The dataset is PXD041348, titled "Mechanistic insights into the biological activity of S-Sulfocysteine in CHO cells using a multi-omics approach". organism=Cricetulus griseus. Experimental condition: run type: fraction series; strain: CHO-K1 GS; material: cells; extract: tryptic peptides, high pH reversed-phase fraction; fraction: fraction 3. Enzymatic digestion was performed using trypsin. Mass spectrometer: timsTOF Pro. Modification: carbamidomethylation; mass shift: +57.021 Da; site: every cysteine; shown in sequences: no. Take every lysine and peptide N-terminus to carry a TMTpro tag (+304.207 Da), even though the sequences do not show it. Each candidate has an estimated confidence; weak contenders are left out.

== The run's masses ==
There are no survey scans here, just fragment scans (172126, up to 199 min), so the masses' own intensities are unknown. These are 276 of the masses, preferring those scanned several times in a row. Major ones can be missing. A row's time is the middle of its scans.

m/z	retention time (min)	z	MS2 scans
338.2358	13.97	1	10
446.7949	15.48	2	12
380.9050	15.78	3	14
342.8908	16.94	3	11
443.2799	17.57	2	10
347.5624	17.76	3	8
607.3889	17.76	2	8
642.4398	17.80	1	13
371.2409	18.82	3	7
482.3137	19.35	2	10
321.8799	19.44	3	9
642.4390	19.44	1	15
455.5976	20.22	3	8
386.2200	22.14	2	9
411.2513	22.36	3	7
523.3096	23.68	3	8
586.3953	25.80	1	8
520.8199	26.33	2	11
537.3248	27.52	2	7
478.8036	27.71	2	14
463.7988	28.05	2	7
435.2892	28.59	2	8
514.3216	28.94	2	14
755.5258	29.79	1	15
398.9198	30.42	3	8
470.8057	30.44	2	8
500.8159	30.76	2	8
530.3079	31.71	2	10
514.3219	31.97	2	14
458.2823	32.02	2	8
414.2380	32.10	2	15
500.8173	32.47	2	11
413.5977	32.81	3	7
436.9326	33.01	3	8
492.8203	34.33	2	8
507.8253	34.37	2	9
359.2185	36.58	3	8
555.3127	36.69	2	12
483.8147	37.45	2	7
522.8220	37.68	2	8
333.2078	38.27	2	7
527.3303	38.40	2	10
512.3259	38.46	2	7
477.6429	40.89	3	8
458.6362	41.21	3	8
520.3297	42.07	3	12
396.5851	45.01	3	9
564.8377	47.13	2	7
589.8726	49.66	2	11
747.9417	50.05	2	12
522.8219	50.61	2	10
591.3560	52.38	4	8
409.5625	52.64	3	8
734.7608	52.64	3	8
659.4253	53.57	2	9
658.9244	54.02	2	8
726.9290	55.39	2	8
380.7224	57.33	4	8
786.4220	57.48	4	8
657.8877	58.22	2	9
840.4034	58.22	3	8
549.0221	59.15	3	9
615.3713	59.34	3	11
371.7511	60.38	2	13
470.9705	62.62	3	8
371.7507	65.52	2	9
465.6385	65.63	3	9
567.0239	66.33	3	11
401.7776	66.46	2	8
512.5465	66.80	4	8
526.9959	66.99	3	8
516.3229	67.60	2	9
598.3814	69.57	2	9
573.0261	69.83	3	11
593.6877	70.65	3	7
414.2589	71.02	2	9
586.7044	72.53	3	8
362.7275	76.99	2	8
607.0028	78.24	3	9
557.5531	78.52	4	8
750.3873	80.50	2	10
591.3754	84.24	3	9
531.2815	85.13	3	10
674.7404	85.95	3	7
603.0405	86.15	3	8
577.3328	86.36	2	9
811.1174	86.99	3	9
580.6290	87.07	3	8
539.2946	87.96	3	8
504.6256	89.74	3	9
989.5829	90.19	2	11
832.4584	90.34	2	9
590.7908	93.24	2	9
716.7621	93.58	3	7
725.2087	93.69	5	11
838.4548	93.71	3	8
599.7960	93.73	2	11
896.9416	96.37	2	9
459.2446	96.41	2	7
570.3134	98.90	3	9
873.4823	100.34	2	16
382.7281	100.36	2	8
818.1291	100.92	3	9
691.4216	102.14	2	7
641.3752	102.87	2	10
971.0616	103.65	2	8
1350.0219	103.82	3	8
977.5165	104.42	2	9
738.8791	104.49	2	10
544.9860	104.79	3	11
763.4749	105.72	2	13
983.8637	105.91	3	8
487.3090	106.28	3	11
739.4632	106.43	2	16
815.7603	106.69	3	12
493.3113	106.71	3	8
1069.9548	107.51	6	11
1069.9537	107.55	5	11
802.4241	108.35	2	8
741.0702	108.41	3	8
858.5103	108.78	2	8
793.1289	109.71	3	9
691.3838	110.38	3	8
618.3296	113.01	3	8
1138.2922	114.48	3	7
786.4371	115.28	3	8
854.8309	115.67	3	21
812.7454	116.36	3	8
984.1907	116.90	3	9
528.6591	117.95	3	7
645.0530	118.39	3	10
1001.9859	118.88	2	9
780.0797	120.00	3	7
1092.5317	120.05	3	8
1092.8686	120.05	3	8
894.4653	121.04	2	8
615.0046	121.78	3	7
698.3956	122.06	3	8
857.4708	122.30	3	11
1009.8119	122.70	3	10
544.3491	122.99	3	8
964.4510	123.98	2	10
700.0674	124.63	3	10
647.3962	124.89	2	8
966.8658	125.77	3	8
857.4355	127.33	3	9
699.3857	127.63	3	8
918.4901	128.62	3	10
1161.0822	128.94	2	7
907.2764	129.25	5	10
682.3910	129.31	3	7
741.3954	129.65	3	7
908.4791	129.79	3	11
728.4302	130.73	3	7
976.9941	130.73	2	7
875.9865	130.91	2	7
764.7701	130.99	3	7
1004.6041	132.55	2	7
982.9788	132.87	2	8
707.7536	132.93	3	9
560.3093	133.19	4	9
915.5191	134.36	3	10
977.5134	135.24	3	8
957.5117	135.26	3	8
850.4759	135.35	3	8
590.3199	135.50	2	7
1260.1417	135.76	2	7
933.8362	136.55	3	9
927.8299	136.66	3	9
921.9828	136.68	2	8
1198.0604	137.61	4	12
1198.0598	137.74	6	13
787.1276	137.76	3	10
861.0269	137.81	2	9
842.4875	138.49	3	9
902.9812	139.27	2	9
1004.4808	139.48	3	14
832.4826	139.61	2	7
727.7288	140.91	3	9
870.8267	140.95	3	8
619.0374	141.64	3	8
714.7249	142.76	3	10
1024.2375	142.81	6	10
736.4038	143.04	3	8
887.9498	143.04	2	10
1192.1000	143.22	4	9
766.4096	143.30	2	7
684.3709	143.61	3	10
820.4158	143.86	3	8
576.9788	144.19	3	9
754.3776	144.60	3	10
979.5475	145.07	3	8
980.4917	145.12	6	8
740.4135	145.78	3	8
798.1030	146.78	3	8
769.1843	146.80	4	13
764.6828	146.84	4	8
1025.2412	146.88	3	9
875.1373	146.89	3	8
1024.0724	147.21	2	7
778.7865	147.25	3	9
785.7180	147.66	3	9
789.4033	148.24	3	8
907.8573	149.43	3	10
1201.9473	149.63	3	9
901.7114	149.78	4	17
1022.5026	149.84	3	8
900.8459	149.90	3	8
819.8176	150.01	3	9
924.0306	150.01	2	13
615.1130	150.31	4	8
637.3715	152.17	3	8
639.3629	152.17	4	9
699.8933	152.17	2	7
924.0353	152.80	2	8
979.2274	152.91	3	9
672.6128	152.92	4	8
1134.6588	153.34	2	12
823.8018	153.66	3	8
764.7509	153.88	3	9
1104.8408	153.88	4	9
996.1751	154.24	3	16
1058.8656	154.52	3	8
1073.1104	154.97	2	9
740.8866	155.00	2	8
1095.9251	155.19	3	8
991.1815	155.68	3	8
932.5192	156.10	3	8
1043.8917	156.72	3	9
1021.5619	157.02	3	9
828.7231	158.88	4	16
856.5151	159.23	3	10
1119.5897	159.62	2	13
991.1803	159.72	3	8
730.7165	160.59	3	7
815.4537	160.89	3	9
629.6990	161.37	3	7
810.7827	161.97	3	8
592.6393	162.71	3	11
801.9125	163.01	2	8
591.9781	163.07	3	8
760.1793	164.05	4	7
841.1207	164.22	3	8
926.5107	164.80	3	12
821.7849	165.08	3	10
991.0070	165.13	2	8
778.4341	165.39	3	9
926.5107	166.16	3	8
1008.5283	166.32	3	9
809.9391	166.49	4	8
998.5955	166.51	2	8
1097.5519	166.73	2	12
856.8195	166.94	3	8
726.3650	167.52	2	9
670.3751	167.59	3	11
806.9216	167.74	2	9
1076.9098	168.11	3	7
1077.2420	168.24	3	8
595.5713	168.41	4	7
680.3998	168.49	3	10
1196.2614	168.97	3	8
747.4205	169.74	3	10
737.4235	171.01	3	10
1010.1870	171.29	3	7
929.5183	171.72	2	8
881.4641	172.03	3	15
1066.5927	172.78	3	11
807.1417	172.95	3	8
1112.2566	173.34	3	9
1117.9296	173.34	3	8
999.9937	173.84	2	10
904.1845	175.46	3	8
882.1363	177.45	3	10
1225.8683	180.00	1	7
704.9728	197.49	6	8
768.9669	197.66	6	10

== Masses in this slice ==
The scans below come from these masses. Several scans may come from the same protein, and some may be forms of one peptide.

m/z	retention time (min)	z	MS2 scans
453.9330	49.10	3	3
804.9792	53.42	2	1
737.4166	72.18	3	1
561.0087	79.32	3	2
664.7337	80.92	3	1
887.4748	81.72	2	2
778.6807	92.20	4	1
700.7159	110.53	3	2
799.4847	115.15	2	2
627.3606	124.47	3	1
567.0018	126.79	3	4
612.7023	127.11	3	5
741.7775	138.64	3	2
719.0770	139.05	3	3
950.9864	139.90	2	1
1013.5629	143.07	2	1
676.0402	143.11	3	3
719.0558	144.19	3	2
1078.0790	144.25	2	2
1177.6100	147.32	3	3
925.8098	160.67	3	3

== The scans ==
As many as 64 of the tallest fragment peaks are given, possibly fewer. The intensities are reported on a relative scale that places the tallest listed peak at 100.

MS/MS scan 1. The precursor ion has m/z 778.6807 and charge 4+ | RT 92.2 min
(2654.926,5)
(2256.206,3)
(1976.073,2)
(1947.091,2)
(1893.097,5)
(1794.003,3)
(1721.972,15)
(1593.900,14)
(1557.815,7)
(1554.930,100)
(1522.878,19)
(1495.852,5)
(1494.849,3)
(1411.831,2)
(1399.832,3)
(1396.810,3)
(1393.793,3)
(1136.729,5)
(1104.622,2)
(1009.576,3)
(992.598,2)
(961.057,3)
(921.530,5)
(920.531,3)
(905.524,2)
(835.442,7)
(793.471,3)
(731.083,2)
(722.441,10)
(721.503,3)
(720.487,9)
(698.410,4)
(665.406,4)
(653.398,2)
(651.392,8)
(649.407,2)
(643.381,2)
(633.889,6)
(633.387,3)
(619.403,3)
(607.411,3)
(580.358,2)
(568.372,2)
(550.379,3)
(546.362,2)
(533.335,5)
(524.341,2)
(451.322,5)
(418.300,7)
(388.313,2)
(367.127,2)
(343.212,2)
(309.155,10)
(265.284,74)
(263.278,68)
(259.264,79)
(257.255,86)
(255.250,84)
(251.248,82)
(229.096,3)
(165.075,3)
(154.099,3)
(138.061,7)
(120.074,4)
Peptide: LKQSAEEQAQAQAQAQAAAEK (prob. 90%)
From: Plectin (LOC113834516, A0A8C2MMS6)
Peak identities:
mz,ion
418.300,b1
451.322,y1
524.341,b4-H2O²⁺
580.358,y2
633.387,b6²⁺
651.392,y3
722.441,y4
793.471,y5
921.530,y6
1136.729,b5
1522.878,b8
1593.900,b9
1721.972,b10

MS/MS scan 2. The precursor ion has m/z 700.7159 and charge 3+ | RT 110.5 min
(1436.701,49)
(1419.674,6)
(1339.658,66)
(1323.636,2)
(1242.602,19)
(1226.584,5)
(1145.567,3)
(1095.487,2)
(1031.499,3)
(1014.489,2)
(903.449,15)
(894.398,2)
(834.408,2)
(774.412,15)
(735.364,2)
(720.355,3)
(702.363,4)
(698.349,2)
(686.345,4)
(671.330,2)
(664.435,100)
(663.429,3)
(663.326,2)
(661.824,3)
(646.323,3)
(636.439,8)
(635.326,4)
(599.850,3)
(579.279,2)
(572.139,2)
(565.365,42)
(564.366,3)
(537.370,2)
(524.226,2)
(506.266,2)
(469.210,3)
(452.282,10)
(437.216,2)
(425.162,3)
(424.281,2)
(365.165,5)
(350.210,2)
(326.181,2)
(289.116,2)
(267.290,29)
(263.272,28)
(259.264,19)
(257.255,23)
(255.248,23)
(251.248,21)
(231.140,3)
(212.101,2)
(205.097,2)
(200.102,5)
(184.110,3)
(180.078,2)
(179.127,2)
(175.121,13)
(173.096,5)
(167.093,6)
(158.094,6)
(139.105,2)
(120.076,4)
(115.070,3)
Peptide: FLVPPPNQEAQEAVTR (prob. 99%)
From: Plectin (LOC113834516, A0A8C2MMS6)
Peak identities:
mz,ion
158.094,y1-NH3
175.121,y1
200.102,internal AQ
212.101,internal PN
424.281,a1
437.216,internal PPNQ
452.282,b1
537.370,a2
565.365,b2
636.439,a3
661.824,y12-NH3²⁺
664.435,b3
686.345,y6-NH3
774.412,y7
903.449,y8
1014.489,y9-NH3
1031.499,y9
1145.567,y10
1242.602,y11
1339.658,y12
1419.674,y13-NH3
1436.701,y13

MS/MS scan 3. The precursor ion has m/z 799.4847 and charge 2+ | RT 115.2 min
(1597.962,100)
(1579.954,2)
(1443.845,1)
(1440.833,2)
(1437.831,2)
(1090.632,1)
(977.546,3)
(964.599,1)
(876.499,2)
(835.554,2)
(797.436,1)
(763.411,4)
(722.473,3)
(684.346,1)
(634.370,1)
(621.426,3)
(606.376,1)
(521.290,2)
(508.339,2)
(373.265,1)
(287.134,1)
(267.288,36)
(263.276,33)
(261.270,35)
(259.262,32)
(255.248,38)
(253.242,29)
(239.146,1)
Peptide: SELELTLGK (prob. 90%)
From: Plectin (LOC113834516, A0A8C2MMS6)
Peak identities:
mz,ion
508.339,y2
521.290,b2
606.376,a3
621.426,y3
634.370,b3
722.473,y4
763.411,b4
835.554,y5
876.499,b5
964.599,y6
977.546,b6
1090.632,b7
1597.962,precursor

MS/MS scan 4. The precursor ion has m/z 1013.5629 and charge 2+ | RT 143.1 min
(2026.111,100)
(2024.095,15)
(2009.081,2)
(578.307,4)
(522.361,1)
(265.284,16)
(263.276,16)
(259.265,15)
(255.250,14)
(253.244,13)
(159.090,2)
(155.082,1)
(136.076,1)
Peptide: SADPLSSWLQDAK (prob. 60%)
From: Plectin (LOC113834516, A0A8C2MMS6), if the peptide is right
Peak identities:
mz,ion
159.090,Imm-W
522.361,y2
578.307,b3
2026.111,precursor

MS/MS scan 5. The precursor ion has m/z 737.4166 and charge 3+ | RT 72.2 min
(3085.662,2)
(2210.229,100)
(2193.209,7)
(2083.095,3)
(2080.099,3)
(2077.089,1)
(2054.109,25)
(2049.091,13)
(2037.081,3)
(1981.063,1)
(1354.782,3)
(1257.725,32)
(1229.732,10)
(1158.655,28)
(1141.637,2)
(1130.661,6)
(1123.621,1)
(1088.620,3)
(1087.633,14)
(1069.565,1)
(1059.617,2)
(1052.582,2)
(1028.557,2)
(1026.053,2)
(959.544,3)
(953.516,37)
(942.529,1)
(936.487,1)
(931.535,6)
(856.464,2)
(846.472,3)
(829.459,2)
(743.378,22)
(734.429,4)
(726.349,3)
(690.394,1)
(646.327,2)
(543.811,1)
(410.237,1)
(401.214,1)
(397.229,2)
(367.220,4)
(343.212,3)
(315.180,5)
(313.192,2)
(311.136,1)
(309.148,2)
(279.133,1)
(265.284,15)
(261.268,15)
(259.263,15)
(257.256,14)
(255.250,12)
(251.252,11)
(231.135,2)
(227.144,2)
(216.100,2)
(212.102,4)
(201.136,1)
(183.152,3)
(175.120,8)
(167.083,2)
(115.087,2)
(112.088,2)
Peptide: RQEQIQAVPIPNSQAAR (prob. 99%)
From: Plectin (LOC113834516, A0A8C2MMS6)
Peak identities:
mz,ion
112.088,Imm-R-NH3
175.120,y1
646.327,y6
726.349,y7-NH3
734.429,b10²⁺
743.378,y7
829.459,b4-NH3
846.472,b4
856.464,y8
936.487,y9-NH3
942.529,b5-NH3
953.516,y9
1052.582,y10
1123.621,y11
1130.661,a7
1141.637,b7-NH3
1158.655,b7
1229.732,a8
1257.725,b8
1354.782,b9
2210.229,precursor

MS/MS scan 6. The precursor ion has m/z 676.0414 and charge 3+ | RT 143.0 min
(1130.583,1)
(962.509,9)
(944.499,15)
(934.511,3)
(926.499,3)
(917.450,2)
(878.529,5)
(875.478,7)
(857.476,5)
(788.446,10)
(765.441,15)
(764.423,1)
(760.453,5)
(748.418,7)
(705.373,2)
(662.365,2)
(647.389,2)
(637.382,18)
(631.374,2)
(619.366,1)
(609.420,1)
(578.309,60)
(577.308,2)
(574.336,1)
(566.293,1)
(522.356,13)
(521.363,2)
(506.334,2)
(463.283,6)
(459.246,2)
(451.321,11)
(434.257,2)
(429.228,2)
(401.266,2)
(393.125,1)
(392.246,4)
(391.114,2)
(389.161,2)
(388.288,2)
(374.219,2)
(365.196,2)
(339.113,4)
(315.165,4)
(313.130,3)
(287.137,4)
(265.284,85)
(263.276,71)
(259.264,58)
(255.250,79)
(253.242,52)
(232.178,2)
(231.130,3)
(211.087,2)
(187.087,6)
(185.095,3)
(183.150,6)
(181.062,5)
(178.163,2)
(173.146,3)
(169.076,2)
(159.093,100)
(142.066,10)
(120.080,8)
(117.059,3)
Peptide: SADPLSSWLQDAK (prob. 99%)
From: Plectin (LOC113834516, A0A8C2MMS6)
Peak identities:
mz,ion
159.093,Imm-W
374.219,y4-H2O²⁺
392.246,b1
451.321,y1
463.283,b2
522.356,y2
578.309,b3
619.366,y3-H2O
637.382,y3
748.418,y4-NH3
760.453,a5
765.441,y4
788.446,b5
875.478,b6
878.529,y5
934.511,a7
944.499,b7-H2O
962.509,b7
1130.583,b8-H2O

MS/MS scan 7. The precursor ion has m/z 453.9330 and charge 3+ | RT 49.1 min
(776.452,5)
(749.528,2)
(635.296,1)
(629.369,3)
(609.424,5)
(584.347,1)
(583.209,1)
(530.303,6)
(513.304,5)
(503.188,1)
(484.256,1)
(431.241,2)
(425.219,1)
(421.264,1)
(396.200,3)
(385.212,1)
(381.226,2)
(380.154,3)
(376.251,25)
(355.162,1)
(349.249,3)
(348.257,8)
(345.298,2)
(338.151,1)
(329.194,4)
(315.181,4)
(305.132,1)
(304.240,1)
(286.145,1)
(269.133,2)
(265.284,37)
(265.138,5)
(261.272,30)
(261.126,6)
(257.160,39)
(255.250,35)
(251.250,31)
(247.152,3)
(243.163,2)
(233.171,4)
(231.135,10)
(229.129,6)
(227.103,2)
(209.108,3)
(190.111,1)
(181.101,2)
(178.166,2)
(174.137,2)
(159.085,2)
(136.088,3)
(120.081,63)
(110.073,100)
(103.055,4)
Peptide: AHAFVVQQR (prob. 98%)
From: Plectin (LOC113834516, A0A8C2MMS6)
Peak identities:
mz,ion
110.073,Imm-H
120.081,Imm-F
257.160,b2²⁺
348.257,a1
376.251,b1
431.241,y3
484.256,y8-NH3²⁺
513.304,b2
530.303,y4
584.347,b3
629.369,y5
776.452,y6

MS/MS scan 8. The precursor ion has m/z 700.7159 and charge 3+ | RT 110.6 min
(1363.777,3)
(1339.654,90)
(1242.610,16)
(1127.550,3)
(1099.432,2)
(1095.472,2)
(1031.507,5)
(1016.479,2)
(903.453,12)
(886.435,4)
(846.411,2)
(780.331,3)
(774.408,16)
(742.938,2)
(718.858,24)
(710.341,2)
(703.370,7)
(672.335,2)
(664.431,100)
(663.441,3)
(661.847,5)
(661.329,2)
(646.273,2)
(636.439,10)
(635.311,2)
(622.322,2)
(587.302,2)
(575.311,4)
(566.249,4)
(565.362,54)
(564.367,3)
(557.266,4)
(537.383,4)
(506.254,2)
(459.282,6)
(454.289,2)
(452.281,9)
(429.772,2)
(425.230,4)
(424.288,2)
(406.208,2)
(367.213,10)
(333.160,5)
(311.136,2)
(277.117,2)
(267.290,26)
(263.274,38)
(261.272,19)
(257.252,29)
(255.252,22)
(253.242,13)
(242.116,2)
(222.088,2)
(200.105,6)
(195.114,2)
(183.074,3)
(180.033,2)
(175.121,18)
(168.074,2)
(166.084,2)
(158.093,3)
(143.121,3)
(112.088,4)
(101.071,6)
The same precursor as scan 2 and at about the same time. Recurring here: scan 2's b2, b3, y1, y7, y8, y9, y11 and y12.
Peptide: FLVPPPNQEAQEAVTR (prob. 99%)
From: Plectin (LOC113834516, A0A8C2MMS6)
Peak identities:
mz,ion
101.071,Imm-Q
112.088,Imm-R-NH3
158.093,y1-NH3
175.121,y1
195.114,internal PP
406.208,internal PPPN
424.288,a1
452.281,b1
565.362,b2
575.311,y5
636.439,a3
661.329,y12-H2O²⁺
664.431,b3
703.370,y6
710.341,y13-NH3²⁺
718.858,y13²⁺
774.408,y7
903.453,y8
1031.507,y9
1127.550,y10-H2O
1242.610,y11
1339.654,y12

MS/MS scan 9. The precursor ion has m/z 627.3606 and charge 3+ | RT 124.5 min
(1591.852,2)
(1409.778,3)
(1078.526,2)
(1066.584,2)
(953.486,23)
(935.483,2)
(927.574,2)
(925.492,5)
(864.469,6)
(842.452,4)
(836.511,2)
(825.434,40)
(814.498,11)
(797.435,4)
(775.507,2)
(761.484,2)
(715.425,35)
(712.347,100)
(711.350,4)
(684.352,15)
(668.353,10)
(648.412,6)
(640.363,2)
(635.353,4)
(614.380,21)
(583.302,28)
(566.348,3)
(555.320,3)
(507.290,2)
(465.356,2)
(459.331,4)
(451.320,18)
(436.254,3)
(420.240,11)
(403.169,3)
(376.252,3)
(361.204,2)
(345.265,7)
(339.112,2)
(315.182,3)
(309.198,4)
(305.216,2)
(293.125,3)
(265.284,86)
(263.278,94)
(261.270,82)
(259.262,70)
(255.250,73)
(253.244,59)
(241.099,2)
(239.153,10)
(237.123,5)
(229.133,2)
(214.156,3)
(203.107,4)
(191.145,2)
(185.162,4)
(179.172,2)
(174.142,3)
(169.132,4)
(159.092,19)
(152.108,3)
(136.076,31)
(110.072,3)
Peptide: DYELQLVTYK (prob. 99%)
From: Plectin (LOC113834516, A0A8C2MMS6)
Peak identities:
mz,ion
136.076,Imm-Y
305.216,tag ion
420.240,b1
451.320,y1
583.302,b2
614.380,y2
684.352,a3
712.347,b3
715.425,y3
797.435,a4
814.498,y4
825.434,b4
925.492,a5
927.574,y5
935.483,b5-H2O
953.486,b5
1066.584,b6

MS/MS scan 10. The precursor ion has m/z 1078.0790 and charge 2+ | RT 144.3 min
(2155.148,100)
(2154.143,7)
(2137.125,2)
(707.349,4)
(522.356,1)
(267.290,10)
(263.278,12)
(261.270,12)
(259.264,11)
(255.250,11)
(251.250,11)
Peptide: ESADPLSSWLQDAK (prob. 60%)
From: Plectin (LOC113834516, A0A8C2MMS6), if the peptide is right
Peak identities:
mz,ion
522.356,y2
707.349,b4
2155.148,precursor

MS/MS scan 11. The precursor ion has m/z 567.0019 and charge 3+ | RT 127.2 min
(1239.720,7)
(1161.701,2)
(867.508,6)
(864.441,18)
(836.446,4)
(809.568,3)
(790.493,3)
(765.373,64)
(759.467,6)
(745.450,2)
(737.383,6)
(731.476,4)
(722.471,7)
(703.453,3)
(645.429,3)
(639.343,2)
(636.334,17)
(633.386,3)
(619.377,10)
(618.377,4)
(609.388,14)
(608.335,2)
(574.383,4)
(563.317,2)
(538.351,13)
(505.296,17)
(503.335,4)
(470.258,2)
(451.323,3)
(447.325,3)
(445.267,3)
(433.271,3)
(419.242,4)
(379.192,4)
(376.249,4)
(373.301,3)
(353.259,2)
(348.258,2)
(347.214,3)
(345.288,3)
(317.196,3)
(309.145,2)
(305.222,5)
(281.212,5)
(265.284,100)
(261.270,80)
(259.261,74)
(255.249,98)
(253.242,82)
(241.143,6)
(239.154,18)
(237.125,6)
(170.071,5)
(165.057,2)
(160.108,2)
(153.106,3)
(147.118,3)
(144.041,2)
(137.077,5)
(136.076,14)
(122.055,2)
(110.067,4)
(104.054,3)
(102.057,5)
Peptide: AEMEVLLASK (prob. 99%)
From: Plectin (LOC113834516, A0A8C2MMS6)
Peak identities:
mz,ion
104.054,Imm-M
348.258,a1
376.249,b1
451.323,y1
505.296,b2
538.351,y2
608.335,a3
609.388,y3
636.334,b3
722.471,y4
737.383,a4
765.373,b4
836.446,a5
864.441,b5

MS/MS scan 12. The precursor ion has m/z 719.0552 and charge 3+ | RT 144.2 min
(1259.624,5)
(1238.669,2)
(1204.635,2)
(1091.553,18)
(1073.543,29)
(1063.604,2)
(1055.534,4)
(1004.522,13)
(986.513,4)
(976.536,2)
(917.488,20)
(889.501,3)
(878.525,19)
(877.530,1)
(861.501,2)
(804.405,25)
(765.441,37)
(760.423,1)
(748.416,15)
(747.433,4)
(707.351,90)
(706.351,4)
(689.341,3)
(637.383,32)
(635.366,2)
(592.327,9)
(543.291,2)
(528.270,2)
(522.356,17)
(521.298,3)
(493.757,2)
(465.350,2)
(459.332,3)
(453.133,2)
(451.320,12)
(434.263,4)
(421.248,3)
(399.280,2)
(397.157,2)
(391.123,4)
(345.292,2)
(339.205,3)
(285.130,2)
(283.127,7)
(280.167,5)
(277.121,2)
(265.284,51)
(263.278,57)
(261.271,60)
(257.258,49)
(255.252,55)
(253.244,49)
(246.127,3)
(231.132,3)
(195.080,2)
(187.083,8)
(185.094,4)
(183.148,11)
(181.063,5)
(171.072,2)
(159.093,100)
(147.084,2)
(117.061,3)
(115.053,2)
Relative to scan 6, the neutral mass is about 129.04 Da heavier. The peaks in common include scan 6's y1, y2, y3, y4 and y5. Shifted by that mass: scan 6's b2 to 592.327 (b3 here), b3 to 707.351 (b4 here), b5 to 917.488 (b6 here), b6 to 1004.522 (b7 here), b7 to 1091.553 (b8 here).
Peptide: ESADPLSSWLQDAK (prob. 99%)
From: Plectin (LOC113834516, A0A8C2MMS6)
Peak identities:
mz,ion
159.093,Imm-W
451.320,y1
522.356,y2
592.327,b3
637.383,y3
689.341,b4-H2O
707.351,b4
747.433,y4-H2O
748.416,y4-NH3
765.441,y4
804.405,b5
861.501,y5-NH3
878.525,y5
917.488,b6
986.513,b7-H2O
1004.522,b7
1073.543,b8-H2O
1091.553,b8
1238.669,y8
1259.624,b9-H2O

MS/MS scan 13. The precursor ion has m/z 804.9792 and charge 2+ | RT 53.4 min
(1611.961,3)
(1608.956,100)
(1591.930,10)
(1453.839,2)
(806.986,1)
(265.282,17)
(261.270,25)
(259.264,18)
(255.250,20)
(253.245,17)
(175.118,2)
Peptide: TLKPEEQR (prob. 60%)
From: Plectin (LOC113834516, A0A8C2MMS6), if the peptide is right
Peak identities:
mz,ion
175.118,y1
1608.956,precursor

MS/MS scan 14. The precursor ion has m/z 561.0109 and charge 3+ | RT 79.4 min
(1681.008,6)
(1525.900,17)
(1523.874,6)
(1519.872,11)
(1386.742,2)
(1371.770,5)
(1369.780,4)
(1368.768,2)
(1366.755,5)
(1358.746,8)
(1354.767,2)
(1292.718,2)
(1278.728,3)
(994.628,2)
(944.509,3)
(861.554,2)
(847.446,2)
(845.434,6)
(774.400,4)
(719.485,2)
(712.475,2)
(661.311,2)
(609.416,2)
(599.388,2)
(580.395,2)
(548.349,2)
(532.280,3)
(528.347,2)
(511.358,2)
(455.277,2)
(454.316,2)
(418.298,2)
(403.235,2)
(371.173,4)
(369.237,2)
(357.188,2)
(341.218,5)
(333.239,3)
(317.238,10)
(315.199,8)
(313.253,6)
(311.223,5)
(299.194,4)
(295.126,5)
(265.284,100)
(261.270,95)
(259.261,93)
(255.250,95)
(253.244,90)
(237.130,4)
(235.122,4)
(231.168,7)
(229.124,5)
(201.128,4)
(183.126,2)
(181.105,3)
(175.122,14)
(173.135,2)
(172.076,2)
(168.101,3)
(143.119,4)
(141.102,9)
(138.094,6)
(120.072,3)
Peptide: KVALEEVER (prob. 90%)
From: Plectin (LOC113834516, A0A8C2MMS6)
Peak identities:
mz,ion
175.122,y1
403.235,y3
454.316,b3²⁺
532.280,y4
661.311,y5
774.400,y6
845.434,y7
944.509,y8

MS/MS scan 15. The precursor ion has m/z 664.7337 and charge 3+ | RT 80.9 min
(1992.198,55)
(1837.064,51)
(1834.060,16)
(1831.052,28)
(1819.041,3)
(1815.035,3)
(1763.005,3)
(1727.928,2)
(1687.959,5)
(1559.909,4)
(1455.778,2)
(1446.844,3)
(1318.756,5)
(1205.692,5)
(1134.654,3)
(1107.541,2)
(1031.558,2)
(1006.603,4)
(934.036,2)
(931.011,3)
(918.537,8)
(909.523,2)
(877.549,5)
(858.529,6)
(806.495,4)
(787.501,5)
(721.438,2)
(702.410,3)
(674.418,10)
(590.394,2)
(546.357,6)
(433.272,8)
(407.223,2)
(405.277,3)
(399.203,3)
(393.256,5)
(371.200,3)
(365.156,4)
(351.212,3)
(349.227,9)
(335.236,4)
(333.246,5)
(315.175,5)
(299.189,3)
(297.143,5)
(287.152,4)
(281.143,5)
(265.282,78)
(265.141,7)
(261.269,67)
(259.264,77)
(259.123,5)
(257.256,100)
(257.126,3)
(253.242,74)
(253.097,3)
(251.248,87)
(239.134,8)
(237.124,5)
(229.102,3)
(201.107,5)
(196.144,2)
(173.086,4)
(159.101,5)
Peptide: QLQLAQEAAQKR (prob. 90%)
From: Plectin (LOC113834516, A0A8C2MMS6)
Peak identities:
mz,ion
405.277,a1
433.272,b1
546.357,b2
590.394,y2-NH3
674.418,b3
787.501,b4
858.529,b5
877.549,y5
909.523,b11²⁺
1006.603,y6
1134.654,y7
1205.692,y8
1318.756,y9
1446.844,y10
1559.909,y11

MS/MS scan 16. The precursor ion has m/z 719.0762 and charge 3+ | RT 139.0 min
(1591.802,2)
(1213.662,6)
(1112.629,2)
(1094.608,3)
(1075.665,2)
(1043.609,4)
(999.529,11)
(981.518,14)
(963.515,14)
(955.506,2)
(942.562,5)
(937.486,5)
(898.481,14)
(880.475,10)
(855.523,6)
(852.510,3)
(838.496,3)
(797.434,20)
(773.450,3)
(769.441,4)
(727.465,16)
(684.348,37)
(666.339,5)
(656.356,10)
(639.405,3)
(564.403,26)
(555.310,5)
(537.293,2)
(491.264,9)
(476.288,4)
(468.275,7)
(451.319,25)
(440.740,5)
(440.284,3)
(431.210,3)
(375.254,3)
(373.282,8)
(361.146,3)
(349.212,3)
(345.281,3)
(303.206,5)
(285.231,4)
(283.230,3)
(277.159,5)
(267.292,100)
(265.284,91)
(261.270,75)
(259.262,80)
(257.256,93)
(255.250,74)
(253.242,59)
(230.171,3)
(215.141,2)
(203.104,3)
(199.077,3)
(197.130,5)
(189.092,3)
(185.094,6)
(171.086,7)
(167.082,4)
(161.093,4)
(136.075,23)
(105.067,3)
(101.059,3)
Peptide: YSELTTLTSQYIK (prob. 99%)
From: Plectin (LOC113834516, A0A8C2MMS6)
Peak identities:
mz,ion
136.075,Imm-Y
431.210,internal SELT
440.284,a1
451.319,y1
468.275,b1
537.293,b2-H2O
555.310,b2
564.403,y2
656.356,a3
666.339,b3-H2O
684.348,b3
727.465,y3
769.441,a4
797.434,b4
838.496,y4-NH3
855.523,y4
880.475,b5-H2O
898.481,b5
942.562,y5
981.518,b6-H2O
999.529,b6
1043.609,y6
1094.608,b7-H2O
1213.662,b8
1591.802,b11

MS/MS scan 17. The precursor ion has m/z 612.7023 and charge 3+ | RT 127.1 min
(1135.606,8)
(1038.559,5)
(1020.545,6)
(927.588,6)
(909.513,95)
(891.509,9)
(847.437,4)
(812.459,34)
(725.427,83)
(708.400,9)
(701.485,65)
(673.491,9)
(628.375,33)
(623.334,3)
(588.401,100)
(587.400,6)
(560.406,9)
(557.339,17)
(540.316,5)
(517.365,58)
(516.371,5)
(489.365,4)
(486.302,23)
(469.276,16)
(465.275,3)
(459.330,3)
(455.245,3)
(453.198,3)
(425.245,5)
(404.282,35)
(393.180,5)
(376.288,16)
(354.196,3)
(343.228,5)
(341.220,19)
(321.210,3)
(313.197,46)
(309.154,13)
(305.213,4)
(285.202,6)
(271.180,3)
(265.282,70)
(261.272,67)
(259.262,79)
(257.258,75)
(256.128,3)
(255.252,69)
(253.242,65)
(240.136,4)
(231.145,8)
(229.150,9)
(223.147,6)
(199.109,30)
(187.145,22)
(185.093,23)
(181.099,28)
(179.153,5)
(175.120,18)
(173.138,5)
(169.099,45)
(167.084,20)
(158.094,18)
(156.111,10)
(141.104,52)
Peptide: VLALPEPSPAAPTLR (prob. 99%)
From: Plectin (LOC113834516, A0A8C2MMS6)
Peak identities:
mz,ion
158.094,y1-NH3
175.120,y1
185.093,internal PS
199.109,internal PT
256.128,internal SPA
305.213,tag ion
376.288,a1
404.282,b1
469.276,y4-NH3
486.302,y4
489.365,a2
517.365,b2
540.316,y5-NH3
557.339,y5
560.406,a3
588.401,b3
628.375,y6
673.491,a4
701.485,b4
708.400,y7-NH3
725.427,y7
812.459,y8
891.509,y9-H2O
909.513,y9
927.588,b6
1020.545,y10-H2O
1038.559,y10
1135.606,y11

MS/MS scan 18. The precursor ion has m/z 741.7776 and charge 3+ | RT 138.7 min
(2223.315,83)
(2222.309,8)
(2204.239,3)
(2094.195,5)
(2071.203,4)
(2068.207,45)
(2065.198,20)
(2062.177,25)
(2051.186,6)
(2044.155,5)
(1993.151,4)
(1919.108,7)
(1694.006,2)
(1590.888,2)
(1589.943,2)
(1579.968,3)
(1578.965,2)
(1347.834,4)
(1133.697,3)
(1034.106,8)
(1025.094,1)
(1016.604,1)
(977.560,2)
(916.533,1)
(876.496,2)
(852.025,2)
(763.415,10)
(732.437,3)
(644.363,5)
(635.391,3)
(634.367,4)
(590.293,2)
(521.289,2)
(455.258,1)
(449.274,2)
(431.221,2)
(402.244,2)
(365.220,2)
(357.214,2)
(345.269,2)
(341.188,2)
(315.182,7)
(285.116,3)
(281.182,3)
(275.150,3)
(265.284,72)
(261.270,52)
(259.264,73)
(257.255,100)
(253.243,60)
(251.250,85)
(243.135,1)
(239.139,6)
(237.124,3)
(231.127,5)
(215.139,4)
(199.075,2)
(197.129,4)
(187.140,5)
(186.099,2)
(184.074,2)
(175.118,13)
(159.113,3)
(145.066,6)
Relative to scan 3, this peptide measures about 625.36 Da heavier. The peaks in common include that scan's b2, b3, b4, b5 and b6. Shifted by that mass: that scan's y2 to 1133.697 (y7 here), y4 to 1347.834 (y9 here), y6 to 1589.943 (y11 here).
Peptide: SELELTLGKLEQVR (prob. 90%)
From: Plectin (LOC113834516, A0A8C2MMS6)
Peak identities:
mz,ion
175.118,y1
402.244,y3
521.289,b2
634.367,b3
644.363,y5
763.415,b4
852.025,y12²⁺
876.496,b5
916.533,y13²⁺
977.560,b6
1016.604,b13-NH3²⁺
1025.094,b13²⁺
1133.697,y7
1347.834,y9
1579.968,b9
1589.943,y11
2223.315,precursor

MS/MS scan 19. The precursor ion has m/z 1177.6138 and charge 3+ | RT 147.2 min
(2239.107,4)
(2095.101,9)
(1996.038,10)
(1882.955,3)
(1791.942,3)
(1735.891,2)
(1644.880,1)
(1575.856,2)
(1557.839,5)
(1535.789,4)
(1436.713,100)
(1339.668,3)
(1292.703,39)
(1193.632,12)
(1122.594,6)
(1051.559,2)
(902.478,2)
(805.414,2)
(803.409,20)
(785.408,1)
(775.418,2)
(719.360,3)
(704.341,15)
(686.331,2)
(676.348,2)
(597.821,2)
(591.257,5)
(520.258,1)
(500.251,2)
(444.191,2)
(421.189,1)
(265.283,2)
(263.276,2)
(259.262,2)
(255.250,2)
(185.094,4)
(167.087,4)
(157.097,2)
Relative to scan 2, this peptide measures about 1430.69 Da heavier. Recurring here: that scan's y12 and y13. Moved by the same mass: scan 2's b1 to 1882.955 (b16 here), b2 to 1996.038 (b17 here), b3 to 2095.101 (b18 here).
Peptide: VLSGSSSEAAVPSVCFLVPPPNQEAQEAVTR (prob. 90%)
From: Plectin (LOC113834516, A0A8C2MMS6)
Peak identities:
mz,ion
157.097,internal PS-CO
185.094,internal PS
421.189,internal CFL
444.191,internal PSVC
520.258,internal VCFL
591.257,internal PSVCF
704.341,internal PSVCFL
1051.559,b8
1122.594,b9
1193.632,b10
1292.703,b11
1339.668,y12
1436.713,y13
1535.789,y14
1557.839,b14-H2O
1575.856,b14
1735.891,b15
1882.955,b16
1996.038,b17
2095.101,b18
2239.107,y20

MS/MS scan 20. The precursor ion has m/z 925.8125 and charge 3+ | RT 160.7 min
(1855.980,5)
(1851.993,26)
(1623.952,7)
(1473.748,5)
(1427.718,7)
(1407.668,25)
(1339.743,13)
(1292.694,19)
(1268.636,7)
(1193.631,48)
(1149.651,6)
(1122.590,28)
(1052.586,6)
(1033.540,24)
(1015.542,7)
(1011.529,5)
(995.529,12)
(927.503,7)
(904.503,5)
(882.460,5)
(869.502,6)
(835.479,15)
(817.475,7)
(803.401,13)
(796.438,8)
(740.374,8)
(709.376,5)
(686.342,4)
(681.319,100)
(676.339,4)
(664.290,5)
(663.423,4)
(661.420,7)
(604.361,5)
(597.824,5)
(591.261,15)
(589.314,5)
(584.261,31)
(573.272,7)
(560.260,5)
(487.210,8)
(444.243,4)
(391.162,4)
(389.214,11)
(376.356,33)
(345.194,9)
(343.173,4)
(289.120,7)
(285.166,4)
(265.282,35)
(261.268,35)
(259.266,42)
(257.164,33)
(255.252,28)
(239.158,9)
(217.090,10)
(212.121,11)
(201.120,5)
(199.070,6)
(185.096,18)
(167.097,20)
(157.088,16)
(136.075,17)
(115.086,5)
Compared with scan 19, the neutral mass is about 755.40 Da lighter. Recurring here: that scan's b9, b10 and b11. Moved by the same mass: that scan's y12 to 584.261 (y5 here), y13 to 681.319 (y6 here).
Peptide: VLSGSSSEAAVPSVCFLVPPPNQE (prob. 90%)
From: Plectin (LOC113834516, A0A8C2MMS6)
Peak identities:
mz,ion
487.210,y4
584.261,y5
661.420,b4
664.290,y6-NH3
681.319,y6
817.475,b6-H2O
835.479,b6
904.503,b7-H2O
1033.540,b8-H2O
1122.590,b9
1193.631,b10
1292.694,b11

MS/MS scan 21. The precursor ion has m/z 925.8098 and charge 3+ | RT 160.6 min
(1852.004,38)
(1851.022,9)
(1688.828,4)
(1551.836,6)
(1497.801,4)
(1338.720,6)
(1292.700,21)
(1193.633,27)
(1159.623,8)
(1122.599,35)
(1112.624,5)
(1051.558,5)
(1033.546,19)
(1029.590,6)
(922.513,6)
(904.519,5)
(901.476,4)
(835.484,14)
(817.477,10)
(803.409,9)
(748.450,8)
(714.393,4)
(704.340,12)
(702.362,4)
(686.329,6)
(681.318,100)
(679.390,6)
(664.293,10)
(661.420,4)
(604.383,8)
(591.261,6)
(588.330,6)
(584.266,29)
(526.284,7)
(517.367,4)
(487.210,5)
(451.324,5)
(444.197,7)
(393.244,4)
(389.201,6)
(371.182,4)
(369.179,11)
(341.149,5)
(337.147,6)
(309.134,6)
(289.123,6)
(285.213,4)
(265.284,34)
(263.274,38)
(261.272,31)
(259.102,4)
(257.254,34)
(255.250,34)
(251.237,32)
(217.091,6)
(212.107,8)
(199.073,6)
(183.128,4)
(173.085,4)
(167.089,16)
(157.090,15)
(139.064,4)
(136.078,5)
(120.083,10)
Same precursor as scan 20 and at about the same time. Recurring here: scan 20's b4, b6, b9, b10, b11, y4, y5 and y6.
Peptide: VLSGSSSEAAVPSVCFLVPPPNQE (prob. 99%)
From: Plectin (LOC113834516, A0A8C2MMS6)
Peak identities:
mz,ion
120.083,Imm-F
487.210,y4
517.367,b2
584.266,y5
591.261,internal PSVCF
661.420,b4
664.293,y6-NH3
681.318,y6
704.340,internal PSVCFL
748.450,b5
817.477,b6-H2O
835.484,b6
922.513,b7
1033.546,b8-H2O
1051.558,b8
1122.599,b9
1193.633,b10
1292.700,b11

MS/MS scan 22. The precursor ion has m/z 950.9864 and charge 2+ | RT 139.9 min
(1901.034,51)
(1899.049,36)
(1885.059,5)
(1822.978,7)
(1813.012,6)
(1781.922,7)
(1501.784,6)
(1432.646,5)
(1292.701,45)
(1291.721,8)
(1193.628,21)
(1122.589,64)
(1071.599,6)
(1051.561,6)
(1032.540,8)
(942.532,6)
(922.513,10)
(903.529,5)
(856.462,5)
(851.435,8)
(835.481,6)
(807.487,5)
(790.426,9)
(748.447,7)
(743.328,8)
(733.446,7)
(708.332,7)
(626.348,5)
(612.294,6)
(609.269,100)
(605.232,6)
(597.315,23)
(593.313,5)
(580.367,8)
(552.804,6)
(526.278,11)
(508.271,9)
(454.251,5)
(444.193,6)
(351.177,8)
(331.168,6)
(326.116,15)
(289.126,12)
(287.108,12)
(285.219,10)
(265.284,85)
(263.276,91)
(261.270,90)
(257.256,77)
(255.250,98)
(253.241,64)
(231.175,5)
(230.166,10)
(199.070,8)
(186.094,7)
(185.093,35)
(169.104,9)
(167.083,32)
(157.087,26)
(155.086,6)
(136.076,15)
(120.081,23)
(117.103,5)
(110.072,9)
Compared with scan 21, this peptide measures about 874.45 Da lighter. The peaks in common include that scan's b5, b6, b7, b8, b9, b10 and b11.
Peptide: VLSGSSSEAAVPSVCF (prob. 99%)
From: Plectin (LOC113834516, A0A8C2MMS6)
Peak identities:
mz,ion
120.081,Imm-F
326.116,y2
444.193,internal PSVC
609.269,y5
708.332,y6
748.447,b5
807.487,a6
835.481,b6
922.513,b7
1051.561,b8
1122.589,b9
1193.628,b10
1292.701,b11

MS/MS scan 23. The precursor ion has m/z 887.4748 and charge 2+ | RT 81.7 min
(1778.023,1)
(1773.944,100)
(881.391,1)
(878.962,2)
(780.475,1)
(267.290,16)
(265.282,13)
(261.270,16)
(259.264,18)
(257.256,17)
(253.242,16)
Peptide: CQQCISELK (prob. 90%)
From: Plectin (LOC113834516, A0A8C2MMS6)
Peak identities:
mz,ion
780.475,y4
878.962,precursor-NH3²⁺
881.391,b4
1773.944,precursor

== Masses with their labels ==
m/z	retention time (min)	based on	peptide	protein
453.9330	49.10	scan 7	AHAFVVQQR	Plectin (A0A8C2MMS6)
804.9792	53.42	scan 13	TLKPEEQR (uncertain)	Plectin (A0A8C2MMS6), if the peptide is right
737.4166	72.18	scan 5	RQEQIQAVPIPNSQAAR	Plectin (A0A8C2MMS6)
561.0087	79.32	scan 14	KVALEEVER	Plectin (A0A8C2MMS6)
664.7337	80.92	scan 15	QLQLAQEAAQKR	Plectin (A0A8C2MMS6)
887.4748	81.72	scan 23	CQQCISELK	Plectin (A0A8C2MMS6)
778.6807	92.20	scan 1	LKQSAEEQAQAQAQAQAAAEK	Plectin (A0A8C2MMS6)
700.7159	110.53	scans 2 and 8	FLVPPPNQEAQEAVTR	Plectin (A0A8C2MMS6)
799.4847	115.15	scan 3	SELELTLGK	Plectin (A0A8C2MMS6)
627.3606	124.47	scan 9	DYELQLVTYK	Plectin (A0A8C2MMS6)
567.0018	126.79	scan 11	AEMEVLLASK	Plectin (A0A8C2MMS6)
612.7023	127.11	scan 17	VLALPEPSPAAPTLR	Plectin (A0A8C2MMS6)
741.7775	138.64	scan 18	SELELTLGKLEQVR	Plectin (A0A8C2MMS6)
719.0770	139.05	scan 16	YSELTTLTSQYIK	Plectin (A0A8C2MMS6)
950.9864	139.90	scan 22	VLSGSSSEAAVPSVCF	Plectin (A0A8C2MMS6)
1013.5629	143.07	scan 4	SADPLSSWLQDAK (uncertain)	Plectin (A0A8C2MMS6), if the peptide is right
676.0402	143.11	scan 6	SADPLSSWLQDAK	Plectin (A0A8C2MMS6)
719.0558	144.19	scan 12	ESADPLSSWLQDAK	Plectin (A0A8C2MMS6)
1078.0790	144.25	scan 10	ESADPLSSWLQDAK (uncertain)	Plectin (A0A8C2MMS6), if the peptide is right
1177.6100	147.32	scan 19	VLSGSSSEAAVPSVCFLVPPPNQEAQEAVTR	Plectin (A0A8C2MMS6)
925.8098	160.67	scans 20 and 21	VLSGSSSEAAVPSVCFLVPPPNQE	Plectin (A0A8C2MMS6)

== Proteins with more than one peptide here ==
- Scans 1, 2, 3, 5, 6, 7, 8, 9, 11, 12, 14, 15, 16, 17, 18, 19, 20, 21, 22 and 23: 18 peptides of Plectin (LOC113834516, A0A8C2MMS6). These scans cover residues 838-868, 979-987, 1047-1075, 1211-1224, 1226-1242, 1278-1287, 1320-1332, 1759-1768, 2002-2010, 2032-2043, 2050-2058 and 2114-2134 of its 4544 residues. Scans 4, 10 and 13 may belong here too.